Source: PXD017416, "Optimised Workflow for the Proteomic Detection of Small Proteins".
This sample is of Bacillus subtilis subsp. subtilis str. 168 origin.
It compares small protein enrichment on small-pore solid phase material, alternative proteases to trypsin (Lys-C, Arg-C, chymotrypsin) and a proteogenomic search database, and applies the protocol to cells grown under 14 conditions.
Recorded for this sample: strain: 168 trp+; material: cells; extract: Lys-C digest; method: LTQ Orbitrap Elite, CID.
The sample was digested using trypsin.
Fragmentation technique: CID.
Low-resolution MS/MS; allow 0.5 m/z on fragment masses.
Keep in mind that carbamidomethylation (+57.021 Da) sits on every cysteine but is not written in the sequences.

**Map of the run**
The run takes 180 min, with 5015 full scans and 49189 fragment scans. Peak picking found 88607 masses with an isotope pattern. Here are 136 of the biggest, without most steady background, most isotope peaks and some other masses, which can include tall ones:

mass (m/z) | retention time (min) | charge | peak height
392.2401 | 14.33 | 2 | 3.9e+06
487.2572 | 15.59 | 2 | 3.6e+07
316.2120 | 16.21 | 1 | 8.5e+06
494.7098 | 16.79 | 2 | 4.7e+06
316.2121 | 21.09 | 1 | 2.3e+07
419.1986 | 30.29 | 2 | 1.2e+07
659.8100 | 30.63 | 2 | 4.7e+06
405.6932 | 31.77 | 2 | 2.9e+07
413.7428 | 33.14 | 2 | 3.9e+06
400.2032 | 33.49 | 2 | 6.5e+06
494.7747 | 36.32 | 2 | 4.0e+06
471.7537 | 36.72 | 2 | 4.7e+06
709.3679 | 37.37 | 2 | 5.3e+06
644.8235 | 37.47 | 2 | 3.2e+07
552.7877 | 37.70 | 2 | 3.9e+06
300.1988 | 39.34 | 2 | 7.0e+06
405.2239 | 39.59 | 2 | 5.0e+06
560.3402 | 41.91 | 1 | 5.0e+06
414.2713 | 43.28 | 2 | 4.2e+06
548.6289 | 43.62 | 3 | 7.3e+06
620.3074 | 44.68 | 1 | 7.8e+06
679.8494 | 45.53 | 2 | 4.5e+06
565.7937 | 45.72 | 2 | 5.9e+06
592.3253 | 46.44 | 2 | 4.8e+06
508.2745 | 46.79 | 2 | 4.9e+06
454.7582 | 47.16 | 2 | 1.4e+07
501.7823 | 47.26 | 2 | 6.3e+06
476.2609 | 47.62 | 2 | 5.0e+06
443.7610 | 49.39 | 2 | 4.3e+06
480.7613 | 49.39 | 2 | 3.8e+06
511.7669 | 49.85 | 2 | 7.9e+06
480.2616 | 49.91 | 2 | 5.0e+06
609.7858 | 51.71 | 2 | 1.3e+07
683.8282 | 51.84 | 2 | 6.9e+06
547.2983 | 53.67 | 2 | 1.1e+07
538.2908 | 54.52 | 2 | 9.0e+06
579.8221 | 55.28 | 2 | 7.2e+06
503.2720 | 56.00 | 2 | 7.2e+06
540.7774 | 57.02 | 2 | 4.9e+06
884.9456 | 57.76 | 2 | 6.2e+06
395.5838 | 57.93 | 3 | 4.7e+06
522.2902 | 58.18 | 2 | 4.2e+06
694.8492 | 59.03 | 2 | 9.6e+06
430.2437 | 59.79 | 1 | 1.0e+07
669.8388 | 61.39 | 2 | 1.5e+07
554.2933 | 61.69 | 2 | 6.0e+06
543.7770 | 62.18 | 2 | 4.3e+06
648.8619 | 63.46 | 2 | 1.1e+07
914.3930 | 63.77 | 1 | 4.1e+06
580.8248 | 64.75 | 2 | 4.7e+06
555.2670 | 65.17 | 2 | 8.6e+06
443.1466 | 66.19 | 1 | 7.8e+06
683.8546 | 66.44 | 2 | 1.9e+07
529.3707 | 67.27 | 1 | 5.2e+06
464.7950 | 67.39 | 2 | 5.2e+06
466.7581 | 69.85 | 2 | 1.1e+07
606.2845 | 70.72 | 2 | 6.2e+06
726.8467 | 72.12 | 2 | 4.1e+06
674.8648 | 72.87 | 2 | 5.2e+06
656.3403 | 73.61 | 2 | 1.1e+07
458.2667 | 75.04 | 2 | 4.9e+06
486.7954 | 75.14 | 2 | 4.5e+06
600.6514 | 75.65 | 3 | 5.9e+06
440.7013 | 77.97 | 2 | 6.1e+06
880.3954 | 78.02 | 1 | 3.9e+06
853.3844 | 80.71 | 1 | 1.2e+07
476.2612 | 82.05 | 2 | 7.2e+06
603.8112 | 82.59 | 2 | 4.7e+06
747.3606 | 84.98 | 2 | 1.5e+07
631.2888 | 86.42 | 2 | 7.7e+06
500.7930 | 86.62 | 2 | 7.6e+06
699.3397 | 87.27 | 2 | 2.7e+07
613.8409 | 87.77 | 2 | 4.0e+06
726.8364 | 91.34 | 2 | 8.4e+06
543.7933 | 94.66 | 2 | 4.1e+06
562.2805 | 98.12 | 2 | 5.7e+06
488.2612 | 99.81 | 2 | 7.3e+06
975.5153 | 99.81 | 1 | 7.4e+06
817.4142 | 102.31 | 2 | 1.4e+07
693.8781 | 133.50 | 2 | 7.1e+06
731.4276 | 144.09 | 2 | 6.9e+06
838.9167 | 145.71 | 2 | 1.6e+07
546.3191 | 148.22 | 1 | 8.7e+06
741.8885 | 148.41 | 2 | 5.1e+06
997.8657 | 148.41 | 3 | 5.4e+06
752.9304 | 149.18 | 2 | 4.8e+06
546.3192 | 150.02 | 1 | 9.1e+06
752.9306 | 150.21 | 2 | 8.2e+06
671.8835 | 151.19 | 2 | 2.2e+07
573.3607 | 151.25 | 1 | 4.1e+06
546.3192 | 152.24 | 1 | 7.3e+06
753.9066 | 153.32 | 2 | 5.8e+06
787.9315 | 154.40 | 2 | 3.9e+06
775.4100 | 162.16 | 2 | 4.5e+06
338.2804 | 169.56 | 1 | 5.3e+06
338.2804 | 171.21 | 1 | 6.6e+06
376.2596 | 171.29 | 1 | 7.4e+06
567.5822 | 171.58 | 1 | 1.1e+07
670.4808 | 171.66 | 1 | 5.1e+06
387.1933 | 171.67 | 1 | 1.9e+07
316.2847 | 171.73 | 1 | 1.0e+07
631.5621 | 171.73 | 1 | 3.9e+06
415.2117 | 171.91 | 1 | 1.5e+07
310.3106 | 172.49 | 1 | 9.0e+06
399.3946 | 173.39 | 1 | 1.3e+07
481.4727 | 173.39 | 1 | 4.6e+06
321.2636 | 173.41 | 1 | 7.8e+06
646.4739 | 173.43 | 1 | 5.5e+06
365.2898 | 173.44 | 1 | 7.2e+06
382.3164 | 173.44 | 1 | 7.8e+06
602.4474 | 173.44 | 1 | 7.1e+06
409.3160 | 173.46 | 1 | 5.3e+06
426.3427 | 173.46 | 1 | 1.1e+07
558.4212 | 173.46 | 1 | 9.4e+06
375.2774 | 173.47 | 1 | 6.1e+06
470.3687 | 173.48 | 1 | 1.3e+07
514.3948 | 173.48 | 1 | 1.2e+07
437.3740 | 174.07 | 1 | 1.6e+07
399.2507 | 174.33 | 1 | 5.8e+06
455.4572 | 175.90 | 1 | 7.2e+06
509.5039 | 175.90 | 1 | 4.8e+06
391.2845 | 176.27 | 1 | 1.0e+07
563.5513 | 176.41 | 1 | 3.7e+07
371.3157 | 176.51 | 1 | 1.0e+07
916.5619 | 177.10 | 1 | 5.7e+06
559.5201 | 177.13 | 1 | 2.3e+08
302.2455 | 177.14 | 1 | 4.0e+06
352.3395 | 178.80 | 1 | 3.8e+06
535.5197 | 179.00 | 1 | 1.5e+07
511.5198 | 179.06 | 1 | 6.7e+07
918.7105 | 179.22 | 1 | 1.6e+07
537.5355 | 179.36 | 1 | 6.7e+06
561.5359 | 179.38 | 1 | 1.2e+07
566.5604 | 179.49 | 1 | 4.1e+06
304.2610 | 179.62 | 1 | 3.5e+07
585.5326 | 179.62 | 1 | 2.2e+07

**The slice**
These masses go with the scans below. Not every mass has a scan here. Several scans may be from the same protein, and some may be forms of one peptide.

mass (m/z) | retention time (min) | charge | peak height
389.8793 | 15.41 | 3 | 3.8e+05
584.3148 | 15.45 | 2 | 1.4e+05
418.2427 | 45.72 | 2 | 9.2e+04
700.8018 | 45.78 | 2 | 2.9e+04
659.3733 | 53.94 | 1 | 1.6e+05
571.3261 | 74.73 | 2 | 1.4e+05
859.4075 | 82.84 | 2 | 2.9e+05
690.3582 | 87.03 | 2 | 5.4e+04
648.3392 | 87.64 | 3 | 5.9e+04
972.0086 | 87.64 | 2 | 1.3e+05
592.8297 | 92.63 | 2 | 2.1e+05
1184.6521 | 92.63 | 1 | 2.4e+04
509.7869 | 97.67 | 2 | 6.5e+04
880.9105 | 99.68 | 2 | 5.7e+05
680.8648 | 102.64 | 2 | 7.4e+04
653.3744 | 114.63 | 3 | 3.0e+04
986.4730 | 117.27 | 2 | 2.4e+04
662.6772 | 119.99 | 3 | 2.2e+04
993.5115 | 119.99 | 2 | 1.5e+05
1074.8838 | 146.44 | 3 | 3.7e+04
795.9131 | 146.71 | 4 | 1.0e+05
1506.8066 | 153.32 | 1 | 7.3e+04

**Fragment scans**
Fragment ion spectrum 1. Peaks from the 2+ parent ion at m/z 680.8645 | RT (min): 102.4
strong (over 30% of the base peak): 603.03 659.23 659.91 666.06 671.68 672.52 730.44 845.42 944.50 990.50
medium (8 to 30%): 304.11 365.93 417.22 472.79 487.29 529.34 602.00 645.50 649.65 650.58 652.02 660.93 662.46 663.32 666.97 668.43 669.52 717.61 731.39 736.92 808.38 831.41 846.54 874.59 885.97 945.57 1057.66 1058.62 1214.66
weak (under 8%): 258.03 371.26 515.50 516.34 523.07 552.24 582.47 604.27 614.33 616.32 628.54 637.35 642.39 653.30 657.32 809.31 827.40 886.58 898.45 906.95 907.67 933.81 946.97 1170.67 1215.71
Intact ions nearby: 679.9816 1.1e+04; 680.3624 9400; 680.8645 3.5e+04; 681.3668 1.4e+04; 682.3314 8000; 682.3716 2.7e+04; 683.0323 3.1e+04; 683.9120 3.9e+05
Sequences that fit:
1) [+43.0058]-LFLVDSRPQDK [80%]
Protein: Poly(glycerol-phosphate) alpha-glucosyltransferase (tagE, P13484), if the peptide is right
Matched peaks:
m/z 304.11: b2
m/z 365.93: y6 2+
m/z 417.22: b3
m/z 472.79: y8 2+
m/z 487.29: y4
m/z 516.34: b4
m/z 529.34: y9 2+
m/z 603.03: y10 2+
m/z 614.33: b5-NH3
m/z 671.68: precursor-H2O 2+
m/z 730.44: y6
m/z 731.39: y6 isotope
m/z 827.40: y7-H2O
m/z 845.42: y7
m/z 846.54: y7 isotope
m/z 874.59: b7
m/z 944.50: y8
m/z 945.57: y8 isotope
m/z 1057.66: y9
m/z 1058.62: y9 isotope
m/z 1214.66: b10
m/z 1215.71: b10 isotope

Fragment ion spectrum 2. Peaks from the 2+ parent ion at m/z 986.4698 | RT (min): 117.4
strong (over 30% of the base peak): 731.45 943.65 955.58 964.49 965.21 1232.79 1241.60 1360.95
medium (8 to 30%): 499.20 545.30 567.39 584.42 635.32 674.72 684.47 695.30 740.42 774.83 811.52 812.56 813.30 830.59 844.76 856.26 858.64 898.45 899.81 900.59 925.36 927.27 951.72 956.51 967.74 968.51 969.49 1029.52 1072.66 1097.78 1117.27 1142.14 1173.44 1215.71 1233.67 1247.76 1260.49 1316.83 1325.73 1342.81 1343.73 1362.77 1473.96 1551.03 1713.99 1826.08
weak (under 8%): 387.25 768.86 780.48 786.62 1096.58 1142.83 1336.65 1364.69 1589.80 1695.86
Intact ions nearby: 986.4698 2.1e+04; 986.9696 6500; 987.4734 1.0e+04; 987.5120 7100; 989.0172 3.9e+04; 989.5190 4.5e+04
Sequences that fit:
1) YGYDIQCEIVGEDGIIK [99%]
Protein: Inositol 2-dehydrogenase/D-chiro-inositol 3-dehydrogenase (iolG, P26935)
Matched peaks:
m/z 499.20: b4
m/z 545.30: y5
m/z 584.42: a5
m/z 731.45: y7
m/z 740.42: b6
m/z 812.56: y8-H2O
m/z 830.59: y8
m/z 943.65: y9
m/z 1029.52: b8
m/z 1072.66: y10
m/z 1142.83: b9
m/z 1215.71: y11-NH3
m/z 1232.79: y11
m/z 1233.67: y11 isotope
m/z 1241.60: b10
m/z 1342.81: y12-H2O
m/z 1343.73: y12-NH3
m/z 1360.95: y12
m/z 1473.96: y13
m/z 1695.86: b15-NH3
m/z 1826.08: b16

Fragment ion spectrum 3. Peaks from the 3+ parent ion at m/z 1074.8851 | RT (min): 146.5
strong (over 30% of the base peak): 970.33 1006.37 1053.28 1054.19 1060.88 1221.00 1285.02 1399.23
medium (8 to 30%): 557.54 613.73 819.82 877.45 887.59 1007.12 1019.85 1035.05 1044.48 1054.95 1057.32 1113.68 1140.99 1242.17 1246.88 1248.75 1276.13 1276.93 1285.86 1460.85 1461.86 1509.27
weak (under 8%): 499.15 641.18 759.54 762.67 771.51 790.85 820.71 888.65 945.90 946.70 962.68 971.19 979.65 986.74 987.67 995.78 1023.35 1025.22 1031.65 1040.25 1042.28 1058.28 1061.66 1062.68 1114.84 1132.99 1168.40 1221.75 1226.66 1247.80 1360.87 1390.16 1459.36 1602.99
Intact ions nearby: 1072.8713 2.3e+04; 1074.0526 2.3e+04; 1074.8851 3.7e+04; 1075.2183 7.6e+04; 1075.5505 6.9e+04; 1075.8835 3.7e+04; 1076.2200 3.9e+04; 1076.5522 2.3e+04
Sequences that fit:
1) [+43.0058]-YGYDIQCEIVGEDGIIKLPEPSSISLRK [55%]
Protein: Inositol 2-dehydrogenase/D-chiro-inositol 3-dehydrogenase (iolG, P26935), if the peptide is right
Matched peaks:
m/z 557.54: y10 2+
m/z 819.82: y15 2+
m/z 877.45: y16 2+
m/z 887.59: y8
m/z 888.65: y8 isotope
m/z 970.33: y18 2+
m/z 1006.37: y27 3+
m/z 1019.85: y19 2+
m/z 1044.48: a8
m/z 1113.68: y10
m/z 1114.84: y10 isotope
m/z 1140.99: y21 2+
m/z 1221.00: y22 2+
m/z 1226.66: y11
m/z 1276.13: y23-H2O 2+ or y23-NH3 2+
m/z 1285.02: y23 2+
m/z 1360.87: b24 2+
m/z 1399.23: y25 2+
m/z 1460.85: b26 2+
m/z 1509.27: y27 2+

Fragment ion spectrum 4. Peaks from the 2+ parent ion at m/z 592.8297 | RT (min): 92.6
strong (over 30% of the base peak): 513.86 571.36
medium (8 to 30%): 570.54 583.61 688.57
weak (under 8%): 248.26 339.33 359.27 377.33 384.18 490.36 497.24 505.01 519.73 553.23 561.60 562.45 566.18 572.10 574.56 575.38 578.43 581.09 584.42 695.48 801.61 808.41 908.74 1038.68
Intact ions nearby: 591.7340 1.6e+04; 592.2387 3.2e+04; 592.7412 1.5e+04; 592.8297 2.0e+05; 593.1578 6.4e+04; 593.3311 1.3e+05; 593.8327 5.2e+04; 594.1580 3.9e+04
Sequences that fit:
1) [+43.0058]-DPQIVVIETK [90%]
Protein: Inositol 2-dehydrogenase/D-chiro-inositol 3-dehydrogenase (iolG, P26935)
Matched peaks:
m/z 248.26: y2
m/z 359.27: y3-H2O
m/z 377.33: y3
m/z 384.18: b3
m/z 490.36: y4
m/z 497.24: b4
m/z 505.01: y9-H2O 2+
m/z 513.86: y9 2+
m/z 578.43: b5-H2O
m/z 583.61: precursor-H2O 2+
m/z 688.57: y6
m/z 695.48: b6
m/z 801.61: y7
m/z 808.41: b7
m/z 1038.68: b9

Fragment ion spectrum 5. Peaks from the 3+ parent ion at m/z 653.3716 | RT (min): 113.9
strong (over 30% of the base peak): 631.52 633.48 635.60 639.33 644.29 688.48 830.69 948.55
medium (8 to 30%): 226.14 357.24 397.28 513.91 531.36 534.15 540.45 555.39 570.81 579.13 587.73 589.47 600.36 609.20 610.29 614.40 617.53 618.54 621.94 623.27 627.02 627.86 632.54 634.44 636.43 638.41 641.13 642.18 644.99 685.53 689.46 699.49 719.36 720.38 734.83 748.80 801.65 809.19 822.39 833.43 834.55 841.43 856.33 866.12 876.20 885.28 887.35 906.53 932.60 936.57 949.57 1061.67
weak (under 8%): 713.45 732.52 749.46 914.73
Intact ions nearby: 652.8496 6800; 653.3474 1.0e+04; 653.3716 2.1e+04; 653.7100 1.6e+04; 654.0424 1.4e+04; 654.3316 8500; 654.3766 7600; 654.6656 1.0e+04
Sequences that fit: unassigned

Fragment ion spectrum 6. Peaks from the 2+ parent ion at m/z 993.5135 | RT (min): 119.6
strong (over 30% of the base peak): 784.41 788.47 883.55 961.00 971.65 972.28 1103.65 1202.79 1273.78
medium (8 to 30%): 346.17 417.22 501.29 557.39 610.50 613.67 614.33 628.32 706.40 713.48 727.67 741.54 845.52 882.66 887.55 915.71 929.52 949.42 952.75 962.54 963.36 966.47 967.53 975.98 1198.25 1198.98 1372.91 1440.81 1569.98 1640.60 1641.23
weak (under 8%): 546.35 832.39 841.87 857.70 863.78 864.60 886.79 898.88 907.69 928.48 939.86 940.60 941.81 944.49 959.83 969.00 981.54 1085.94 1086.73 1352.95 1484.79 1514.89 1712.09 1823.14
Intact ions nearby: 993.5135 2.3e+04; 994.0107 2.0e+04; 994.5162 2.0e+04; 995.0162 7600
Sequences that fit:
1) [+43.0058]-LSGAEIVAVTDVNQEAAQK [90%]
Protein: Inositol 2-dehydrogenase/D-chiro-inositol 3-dehydrogenase (iolG, P26935)
Matched peaks:
m/z 346.17: y3
m/z 417.22: y4
m/z 501.29: b5
m/z 546.35: y5
m/z 614.33: b6
m/z 713.48: b7
m/z 784.41: b8
m/z 788.47: y7
m/z 883.55: b9
m/z 887.55: y8
m/z 915.71: y18 2+
m/z 966.47: b10-H2O
m/z 967.53: b10-H2O isotope
m/z 1103.65: y10
m/z 1202.79: y11
m/z 1273.78: y12
m/z 1372.91: y13
m/z 1440.81: b14
m/z 1569.98: b15
m/z 1712.09: b17
m/z 1823.14: b18-NH3

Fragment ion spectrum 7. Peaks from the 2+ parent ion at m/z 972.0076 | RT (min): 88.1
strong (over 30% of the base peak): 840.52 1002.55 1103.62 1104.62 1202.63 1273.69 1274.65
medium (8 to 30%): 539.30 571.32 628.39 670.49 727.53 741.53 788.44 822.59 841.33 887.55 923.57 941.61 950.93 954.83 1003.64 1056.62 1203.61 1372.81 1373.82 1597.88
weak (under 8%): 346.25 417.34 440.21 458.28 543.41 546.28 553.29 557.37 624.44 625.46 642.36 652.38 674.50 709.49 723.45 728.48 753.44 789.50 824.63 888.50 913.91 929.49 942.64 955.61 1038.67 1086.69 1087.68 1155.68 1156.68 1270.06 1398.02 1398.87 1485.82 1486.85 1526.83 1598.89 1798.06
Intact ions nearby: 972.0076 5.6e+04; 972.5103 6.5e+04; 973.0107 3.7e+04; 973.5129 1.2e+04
Relative to scan 6, the neutral mass is about 43.01 Da lighter. Shared peaks include that scan's y4, y5, y7, y8, y10, y11, y12 and y13. Moved by the same mass: that scan's b5 to 458.28, b6 to 571.32, b7 to 670.49, b8 to 741.53, b9 to 840.52.
Sequences that fit:
1) LSGAEIVAVTDVNQEAAQK [99%]
Protein: Inositol 2-dehydrogenase/D-chiro-inositol 3-dehydrogenase (iolG, P26935)
Matched peaks:
m/z 346.25: y3
m/z 417.34: y4
m/z 440.21: b5-H2O
m/z 458.28: b5
m/z 543.41: a6
m/z 546.28: y5
m/z 553.29: b6-H2O
m/z 571.32: b6
m/z 628.39: y12-H2O 2+
m/z 642.36: a7
m/z 652.38: b7-H2O
m/z 670.49: b7
m/z 674.50: y6
m/z 723.45: b8-H2O
m/z 741.53: b8
m/z 788.44: y7
m/z 789.50: y7 isotope
m/z 822.59: b9-H2O
m/z 840.52: b9
m/z 841.33: b9 isotope
m/z 887.55: y8
m/z 888.50: y8 isotope
m/z 923.57: b10-H2O
m/z 941.61: b10
m/z 942.64: b10 isotope
m/z 1002.55: y9
m/z 1003.64: y9 isotope
m/z 1038.67: b11-H2O
m/z 1056.62: b11
m/z 1086.69: y10-NH3
m/z 1103.62: y10
m/z 1104.62: y10 isotope
m/z 1155.68: b12
m/z 1156.68: b12 isotope
m/z 1202.63: y11
m/z 1203.61: y11 isotope
m/z 1273.69: y12
m/z 1274.65: y12 isotope
m/z 1372.81: y13
m/z 1373.82: y13 isotope
m/z 1485.82: y14
m/z 1486.85: y14 isotope
m/z 1526.83: b15
m/z 1597.88: b16
m/z 1598.89: b16 isotope

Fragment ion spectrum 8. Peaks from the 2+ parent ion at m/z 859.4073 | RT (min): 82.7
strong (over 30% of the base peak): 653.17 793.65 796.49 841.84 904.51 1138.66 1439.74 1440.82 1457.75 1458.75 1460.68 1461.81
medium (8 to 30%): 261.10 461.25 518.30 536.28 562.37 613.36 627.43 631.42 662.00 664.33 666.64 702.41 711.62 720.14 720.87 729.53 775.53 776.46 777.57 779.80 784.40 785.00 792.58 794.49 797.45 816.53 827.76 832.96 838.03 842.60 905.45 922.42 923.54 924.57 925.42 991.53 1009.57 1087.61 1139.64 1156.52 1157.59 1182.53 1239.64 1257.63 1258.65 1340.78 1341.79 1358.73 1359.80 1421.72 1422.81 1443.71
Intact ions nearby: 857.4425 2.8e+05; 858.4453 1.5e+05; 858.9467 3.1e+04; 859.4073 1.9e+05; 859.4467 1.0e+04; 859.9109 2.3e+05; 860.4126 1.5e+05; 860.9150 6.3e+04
Sequences that fit:
1) EKPEFYQSFTTVQN [99%]
Protein: Inositol 2-dehydrogenase/D-chiro-inositol 3-dehydrogenase (iolG, P26935)
Matched peaks:
m/z 261.10: y2
m/z 461.25: y4
m/z 562.37: y5
m/z 613.36: b5-H2O
m/z 631.42: b5
m/z 729.53: b12 2+
m/z 776.46: b6-H2O
m/z 777.57: b6-H2O isotope
m/z 793.65: b13 2+
m/z 794.49: b6
m/z 796.49: y7
m/z 904.51: b7-H2O
m/z 922.42: b7
m/z 923.54: b7 isotope
m/z 924.57: y8
m/z 925.42: y8 isotope
m/z 991.53: b8-H2O
m/z 1009.57: b8
m/z 1087.61: y9
m/z 1138.66: b9-H2O
m/z 1139.64: b9-H2O isotope
m/z 1156.52: b9
m/z 1239.64: b10-H2O
m/z 1257.63: b10
m/z 1258.65: b10 isotope
m/z 1340.78: b11-H2O
m/z 1358.73: b11
m/z 1359.80: b11 isotope
m/z 1439.74: b12-H2O
m/z 1440.82: b12-H2O isotope
m/z 1443.71: y12-NH3
m/z 1457.75: b12
m/z 1458.75: b12 isotope
m/z 1460.68: y12
m/z 1461.81: y12 isotope

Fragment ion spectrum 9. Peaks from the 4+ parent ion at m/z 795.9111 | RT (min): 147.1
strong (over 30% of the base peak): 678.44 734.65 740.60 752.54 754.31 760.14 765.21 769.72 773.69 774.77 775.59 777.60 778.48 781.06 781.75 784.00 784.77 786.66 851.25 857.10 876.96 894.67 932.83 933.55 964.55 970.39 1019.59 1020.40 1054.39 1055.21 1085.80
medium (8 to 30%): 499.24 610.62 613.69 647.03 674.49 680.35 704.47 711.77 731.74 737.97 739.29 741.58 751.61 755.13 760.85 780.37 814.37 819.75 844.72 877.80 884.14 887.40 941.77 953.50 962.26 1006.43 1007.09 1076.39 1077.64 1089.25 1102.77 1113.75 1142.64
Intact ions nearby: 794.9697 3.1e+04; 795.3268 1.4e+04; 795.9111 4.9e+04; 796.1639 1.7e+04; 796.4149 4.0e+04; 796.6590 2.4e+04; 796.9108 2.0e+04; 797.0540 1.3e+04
Sequences that fit:
1) YGYDIQCEIVGEDGIIKLPEPSSISLRK at M+1 [80%]
2) YGYDIQ[+0.9840]CEIVGEDGIIKLPEPSSISLRK [5%]
The 1 Da shift has two readings: isotope or deamidation.
Protein: Inositol 2-dehydrogenase/D-chiro-inositol 3-dehydrogenase (iolG, P26935)
Matched peaks under the best match:
m/z 499.24: b4
m/z 680.35: y19 3+
m/z 814.37: y22 3+
m/z 819.75: y15 2+
m/z 857.10: b15 2+ or y23 3+
m/z 876.96: y16 2+
m/z 887.40: y8
m/z 894.67: y24 3+
m/z 941.77: y17 2+
m/z 970.39: y18 2+
m/z 1019.59: y19 2+
m/z 1076.39: y20 2+
m/z 1113.75: y10
m/z 1142.64: b9

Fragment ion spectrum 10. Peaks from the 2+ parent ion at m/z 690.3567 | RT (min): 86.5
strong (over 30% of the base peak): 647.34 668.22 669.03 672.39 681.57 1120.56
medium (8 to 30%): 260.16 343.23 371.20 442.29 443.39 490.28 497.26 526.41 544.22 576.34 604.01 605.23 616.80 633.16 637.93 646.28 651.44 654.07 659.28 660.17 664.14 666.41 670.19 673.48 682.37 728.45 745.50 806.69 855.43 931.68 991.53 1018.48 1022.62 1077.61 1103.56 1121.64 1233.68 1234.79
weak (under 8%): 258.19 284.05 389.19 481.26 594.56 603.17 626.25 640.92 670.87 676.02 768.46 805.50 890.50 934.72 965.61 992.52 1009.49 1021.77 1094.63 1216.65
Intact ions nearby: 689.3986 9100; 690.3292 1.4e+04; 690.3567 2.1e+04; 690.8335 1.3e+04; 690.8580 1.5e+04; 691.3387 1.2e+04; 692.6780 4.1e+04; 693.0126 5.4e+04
Sequences that fit:
1) [+43.0058]-GNFSWRVTEIK [70%]
Protein: Poly(glycerol-phosphate) alpha-glucosyltransferase (tagE, P13484), if the peptide is right
Matched peaks:
m/z 260.16: y2
m/z 371.20: y3-H2O
m/z 389.19: y3
m/z 490.28: y4
m/z 681.57: precursor-H2O 2+
m/z 728.45: y6-NH3
m/z 745.50: y6
m/z 890.50: b7
m/z 931.68: y7
m/z 991.53: b8
m/z 992.52: b8 isotope
m/z 1018.48: y8
m/z 1103.56: b9-NH3
m/z 1120.56: b9
m/z 1121.64: b9 isotope
m/z 1216.65: b10-NH3
m/z 1233.68: b10
m/z 1234.79: b10 isotope

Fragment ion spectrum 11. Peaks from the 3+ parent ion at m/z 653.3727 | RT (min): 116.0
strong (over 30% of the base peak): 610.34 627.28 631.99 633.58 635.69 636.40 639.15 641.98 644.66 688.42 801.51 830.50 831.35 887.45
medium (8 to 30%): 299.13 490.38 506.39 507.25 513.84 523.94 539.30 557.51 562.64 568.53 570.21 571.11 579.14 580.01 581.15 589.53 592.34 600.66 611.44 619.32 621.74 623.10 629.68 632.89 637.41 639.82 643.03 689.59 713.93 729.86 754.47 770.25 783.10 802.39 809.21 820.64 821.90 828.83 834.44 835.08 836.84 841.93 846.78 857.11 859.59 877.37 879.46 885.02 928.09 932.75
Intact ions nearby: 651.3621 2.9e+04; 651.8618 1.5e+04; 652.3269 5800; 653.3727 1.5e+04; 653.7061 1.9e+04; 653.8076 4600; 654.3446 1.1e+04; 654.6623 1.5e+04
Relative to scan 4, the neutral mass is about 773.45 Da heavier. The peaks in common include scan 4's y4, y6, y7 and y9 2+.
Sequences that fit:
1) NALPHLK[+43.0058]DPQIVVIETK [85%]
Protein: Inositol 2-dehydrogenase/D-chiro-inositol 3-dehydrogenase (iolG, P26935)
Matched peaks:
m/z 299.13: b3
m/z 490.38: y4
m/z 513.84: y9 2+
m/z 589.53: y5
m/z 635.69: b11 2+
m/z 688.42: y6
m/z 689.59: y6 isotope
m/z 801.51: y7
m/z 802.39: y7 isotope
m/z 830.50: y14 2+
m/z 887.45: y15 2+

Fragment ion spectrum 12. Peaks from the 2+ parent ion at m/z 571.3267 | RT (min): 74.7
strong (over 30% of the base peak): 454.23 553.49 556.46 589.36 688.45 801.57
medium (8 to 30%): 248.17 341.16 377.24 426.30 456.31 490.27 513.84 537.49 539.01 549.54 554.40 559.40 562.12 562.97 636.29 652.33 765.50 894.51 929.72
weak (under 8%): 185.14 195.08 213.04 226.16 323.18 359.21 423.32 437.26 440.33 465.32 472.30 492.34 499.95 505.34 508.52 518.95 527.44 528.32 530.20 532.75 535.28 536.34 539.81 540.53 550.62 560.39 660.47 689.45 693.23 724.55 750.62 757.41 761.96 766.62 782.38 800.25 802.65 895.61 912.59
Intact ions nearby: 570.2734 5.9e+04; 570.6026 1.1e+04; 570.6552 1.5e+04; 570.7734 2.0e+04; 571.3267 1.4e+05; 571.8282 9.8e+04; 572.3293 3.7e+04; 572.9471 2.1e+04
Relative to scan 4, this peptide measures about 43.01 Da lighter. Shared peaks include that scan's y2, y3, y4, y6, y7 and y9 2+. Moved by the same mass: scan 4's b3 to 341.16, b4 to 454.23, b6 to 652.33, b7 to 765.50.
Sequences that fit:
1) DPQIVVIETK [99%]
Protein: Inositol 2-dehydrogenase/D-chiro-inositol 3-dehydrogenase (iolG, P26935)
Matched peaks:
m/z 185.14: a2
m/z 195.08: b2-H2O
m/z 213.04: b2
m/z 248.17: y2
m/z 323.18: b3-H2O
m/z 341.16: b3
m/z 359.21: y3-H2O
m/z 377.24: y3
m/z 426.30: a4
m/z 437.26: b4-NH3
m/z 454.23: b4
m/z 456.31: y8-H2O 2+
m/z 465.32: y8 2+
m/z 472.30: y4-H2O
m/z 490.27: y4
m/z 513.84: y9 2+
m/z 535.28: b5-H2O
m/z 553.49: b5
m/z 554.40: b5 isotope
m/z 589.36: y5
m/z 652.33: b6
m/z 688.45: y6
m/z 689.45: y6 isotope
m/z 765.50: b7
m/z 766.62: b7 isotope
m/z 801.57: y7
m/z 802.65: y7 isotope
m/z 894.51: b8
m/z 895.61: b8 isotope
m/z 912.59: y8-NH3
m/z 929.72: y8

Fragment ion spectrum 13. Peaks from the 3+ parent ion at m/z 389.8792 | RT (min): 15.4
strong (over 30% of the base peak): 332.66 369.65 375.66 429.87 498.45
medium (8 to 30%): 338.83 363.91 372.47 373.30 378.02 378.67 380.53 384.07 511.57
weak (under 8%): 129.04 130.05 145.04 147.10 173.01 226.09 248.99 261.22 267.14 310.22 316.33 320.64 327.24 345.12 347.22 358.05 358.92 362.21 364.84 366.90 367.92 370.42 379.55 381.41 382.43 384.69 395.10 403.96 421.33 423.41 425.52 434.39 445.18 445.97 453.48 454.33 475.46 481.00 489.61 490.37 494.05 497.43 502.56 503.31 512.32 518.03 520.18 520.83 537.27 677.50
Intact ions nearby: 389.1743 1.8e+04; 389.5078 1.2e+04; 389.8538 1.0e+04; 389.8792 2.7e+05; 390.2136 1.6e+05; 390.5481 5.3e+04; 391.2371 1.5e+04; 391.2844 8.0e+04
Sequences that fit:
1) [+43.0058]-EHINRITNK [90%]
Protein: Inositol 2-dehydrogenase/D-chiro-inositol 3-dehydrogenase (iolG, P26935)
Matched peaks:
m/z 145.04: a1
m/z 147.10: y1
m/z 173.01: b1
m/z 310.22: b2
m/z 316.33: y5 2+
m/z 332.66: y8 3+
m/z 347.22: b5 2+
m/z 362.21: y3
m/z 373.30: y6 2+
m/z 384.07: precursor-H2O 3+
m/z 429.87: y7 2+
m/z 498.45: y8 2+
m/z 511.57: b8 2+
m/z 537.27: b4

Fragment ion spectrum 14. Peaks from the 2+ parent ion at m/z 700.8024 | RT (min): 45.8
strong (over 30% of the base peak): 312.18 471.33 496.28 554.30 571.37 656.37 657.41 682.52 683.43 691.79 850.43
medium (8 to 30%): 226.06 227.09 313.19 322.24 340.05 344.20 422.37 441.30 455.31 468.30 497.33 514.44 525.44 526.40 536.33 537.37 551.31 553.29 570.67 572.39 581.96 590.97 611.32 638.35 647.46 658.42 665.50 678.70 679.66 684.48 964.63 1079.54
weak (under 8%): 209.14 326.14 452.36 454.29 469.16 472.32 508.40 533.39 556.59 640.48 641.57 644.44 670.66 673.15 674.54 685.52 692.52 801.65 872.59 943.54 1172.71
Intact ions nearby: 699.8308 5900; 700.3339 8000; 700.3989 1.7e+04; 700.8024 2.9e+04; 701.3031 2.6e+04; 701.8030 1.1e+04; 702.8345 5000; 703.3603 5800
Sequences that fit:
1) GYTDNPDSEFQK [90%]
Protein: Poly(glycerol-phosphate) alpha-glucosyltransferase (tagE, P13484)
Matched peaks:
m/z 322.24: b3
m/z 422.37: y3
m/z 551.31: b5 or y4
m/z 581.96: y10-H2O 2+
m/z 590.97: y10 2+
m/z 638.35: y5
m/z 691.79: precursor-H2O 2+
m/z 850.43: y7
m/z 964.63: y8
m/z 1079.54: y9

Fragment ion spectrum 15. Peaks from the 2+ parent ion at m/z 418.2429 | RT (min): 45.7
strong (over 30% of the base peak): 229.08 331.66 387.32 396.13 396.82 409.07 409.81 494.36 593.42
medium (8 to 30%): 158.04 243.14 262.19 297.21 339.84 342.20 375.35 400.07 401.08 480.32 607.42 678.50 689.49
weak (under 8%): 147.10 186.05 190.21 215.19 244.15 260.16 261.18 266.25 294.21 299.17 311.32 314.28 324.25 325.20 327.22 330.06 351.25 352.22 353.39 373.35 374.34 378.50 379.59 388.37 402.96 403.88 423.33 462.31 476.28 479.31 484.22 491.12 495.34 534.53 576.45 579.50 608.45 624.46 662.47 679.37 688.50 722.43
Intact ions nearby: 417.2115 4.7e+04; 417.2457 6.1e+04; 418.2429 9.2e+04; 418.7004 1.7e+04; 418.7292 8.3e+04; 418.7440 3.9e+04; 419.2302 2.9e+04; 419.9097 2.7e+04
Sequences that fit:
1) [+43.0058]-NALPHLK [80%]
Protein: Inositol 2-dehydrogenase/D-chiro-inositol 3-dehydrogenase (iolG, P26935), if the peptide is right
Matched peaks:
m/z 147.10: y1
m/z 158.04: b1
m/z 229.08: b2
m/z 243.14: y2-NH3
m/z 260.16: y2
m/z 314.28: a3
m/z 324.25: b3-H2O
m/z 325.20: b3-NH3
m/z 339.84: y6 2+
m/z 342.20: b3
m/z 409.07: precursor-H2O 2+
m/z 476.28: y4-H2O
m/z 494.36: y4
m/z 495.34: y4 isotope
m/z 576.45: b5
m/z 607.42: y5
m/z 608.45: y5 isotope
m/z 678.50: y6
m/z 679.37: y6 isotope
m/z 689.49: b6

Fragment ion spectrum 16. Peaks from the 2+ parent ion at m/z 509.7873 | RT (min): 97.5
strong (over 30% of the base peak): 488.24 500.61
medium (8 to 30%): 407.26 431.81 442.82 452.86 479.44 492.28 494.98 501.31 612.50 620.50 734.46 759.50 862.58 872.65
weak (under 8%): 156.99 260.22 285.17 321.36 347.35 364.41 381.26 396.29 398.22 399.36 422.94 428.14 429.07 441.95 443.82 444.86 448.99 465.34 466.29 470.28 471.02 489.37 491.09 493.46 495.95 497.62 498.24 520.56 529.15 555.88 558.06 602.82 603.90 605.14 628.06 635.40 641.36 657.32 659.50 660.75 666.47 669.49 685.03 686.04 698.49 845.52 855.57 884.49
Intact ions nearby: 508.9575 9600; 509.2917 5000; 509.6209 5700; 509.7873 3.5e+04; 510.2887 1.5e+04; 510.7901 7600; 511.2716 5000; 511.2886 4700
Sequences that fit:
1) [+43.0058]-LQNNVFLK [90%]
Protein: Poly(glycerol-phosphate) alpha-glucosyltransferase (tagE, P13484)
Matched peaks:
m/z 260.22: y2
m/z 285.17: b2
m/z 381.26: b3-H2O
m/z 407.26: y3
m/z 431.81: y7 2+
m/z 500.61: precursor-H2O 2+
m/z 612.50: b5
m/z 620.50: y5
m/z 734.46: y6
m/z 759.50: b6
m/z 845.52: y7-NH3
m/z 855.57: b7-NH3
m/z 862.58: y7
m/z 872.65: b7

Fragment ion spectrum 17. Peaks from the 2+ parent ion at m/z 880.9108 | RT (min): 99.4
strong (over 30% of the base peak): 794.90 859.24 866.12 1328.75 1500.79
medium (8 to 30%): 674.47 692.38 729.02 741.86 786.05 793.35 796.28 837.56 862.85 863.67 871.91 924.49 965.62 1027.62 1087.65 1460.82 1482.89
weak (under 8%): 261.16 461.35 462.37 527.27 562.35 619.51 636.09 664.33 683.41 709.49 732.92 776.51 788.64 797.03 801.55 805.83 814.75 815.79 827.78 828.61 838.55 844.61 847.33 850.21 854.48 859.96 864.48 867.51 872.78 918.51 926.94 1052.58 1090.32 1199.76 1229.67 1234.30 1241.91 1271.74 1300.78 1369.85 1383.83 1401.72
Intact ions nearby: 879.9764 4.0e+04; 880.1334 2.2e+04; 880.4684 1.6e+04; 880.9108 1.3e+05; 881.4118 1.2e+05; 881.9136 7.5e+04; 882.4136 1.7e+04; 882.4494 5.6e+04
Relative to scan 8, the neutral mass is about 43.01 Da heavier. The peaks in common include that scan's y2, y4, y5, y8, y9 and y12. Shifted by that mass: that scan's b5 to 674.47, b6 to 837.56, b7 to 965.62, b8 to 1052.58, b9 to 1199.76.
Sequences that fit:
1) [+43.0058]-EKPEFYQSFTTVQN [90%]
Protein: Inositol 2-dehydrogenase/D-chiro-inositol 3-dehydrogenase (iolG, P26935)
Matched peaks:
m/z 261.16: y2
m/z 461.35: y4
m/z 562.35: y5
m/z 674.47: b5
m/z 692.38: y6-NH3 or b11-H2O 2+
m/z 709.49: y6
m/z 786.05: y13-H2O 2+
m/z 794.90: y13 2+
m/z 837.56: b6
m/z 838.55: b6 isotope
m/z 871.91: precursor-H2O 2+
m/z 924.49: y8
m/z 965.62: b7
m/z 1052.58: b8
m/z 1087.65: y9
m/z 1199.76: b9
m/z 1300.78: b10
m/z 1383.83: b11-H2O
m/z 1401.72: b11
m/z 1460.82: y12
m/z 1482.89: b12-H2O
m/z 1500.79: b12

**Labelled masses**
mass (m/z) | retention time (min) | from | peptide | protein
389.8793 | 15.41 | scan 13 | [+43.0058]-EHINRITNK | iolG
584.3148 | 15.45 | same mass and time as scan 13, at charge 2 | [+43.0058]-EHINRITNK | iolG
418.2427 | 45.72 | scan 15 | [+43.0058]-NALPHLK (uncertain) | iolG, if the peptide is right
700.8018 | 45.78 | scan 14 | GYTDNPDSEFQK | tagE
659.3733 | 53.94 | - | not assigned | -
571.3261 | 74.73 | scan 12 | DPQIVVIETK | iolG
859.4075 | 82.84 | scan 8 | EKPEFYQSFTTVQN | iolG
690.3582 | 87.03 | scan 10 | [+43.0058]-GNFSWRVTEIK (uncertain) | tagE, if the peptide is right
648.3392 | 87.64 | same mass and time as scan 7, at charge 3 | LSGAEIVAVTDVNQEAAQK | iolG
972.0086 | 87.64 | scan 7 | LSGAEIVAVTDVNQEAAQK | iolG
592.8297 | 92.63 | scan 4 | [+43.0058]-DPQIVVIETK | iolG
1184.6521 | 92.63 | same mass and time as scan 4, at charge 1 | [+43.0058]-DPQIVVIETK | iolG
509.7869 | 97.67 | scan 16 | [+43.0058]-LQNNVFLK | tagE
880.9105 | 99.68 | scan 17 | [+43.0058]-EKPEFYQSFTTVQN | iolG
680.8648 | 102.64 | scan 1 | [+43.0058]-LFLVDSRPQDK (uncertain) | tagE, if the peptide is right
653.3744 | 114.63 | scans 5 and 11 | NALPHLK[+43.0058]DPQIVVIETK | iolG
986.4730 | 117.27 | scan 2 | YGYDIQCEIVGEDGIIK | iolG
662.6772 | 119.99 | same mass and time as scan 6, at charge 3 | [+43.0058]-LSGAEIVAVTDVNQEAAQK | iolG
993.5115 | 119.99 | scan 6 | [+43.0058]-LSGAEIVAVTDVNQEAAQK | iolG
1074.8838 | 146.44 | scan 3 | [+43.0058]-YGYDIQCEIVGEDGIIKLPEPSSISLRK (uncertain) | iolG, if the peptide is right
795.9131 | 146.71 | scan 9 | YGYDIQCEIVGEDGIIKLPEPSSISLRK at M+1 (uncertain) | iolG
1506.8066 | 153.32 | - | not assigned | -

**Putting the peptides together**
- Scans 2, 4, 6, 7, 8, 9, 11, 12, 13 and 17: 7 peptides of Inositol 2-dehydrogenase/D-chiro-inositol 3-dehydrogenase (iolG, P26935). These scans cover residues 16-43, 202-218, 233-260 and 331-344 of its 344 residues. Scans 3 and 15 may belong here too.
- Scans 14 and 16: 2 peptides of Poly(glycerol-phosphate) alpha-glucosyltransferase (tagE, P13484). These scans cover residues 402-421 of its 673 residues. Scans 1 and 10 may belong here too.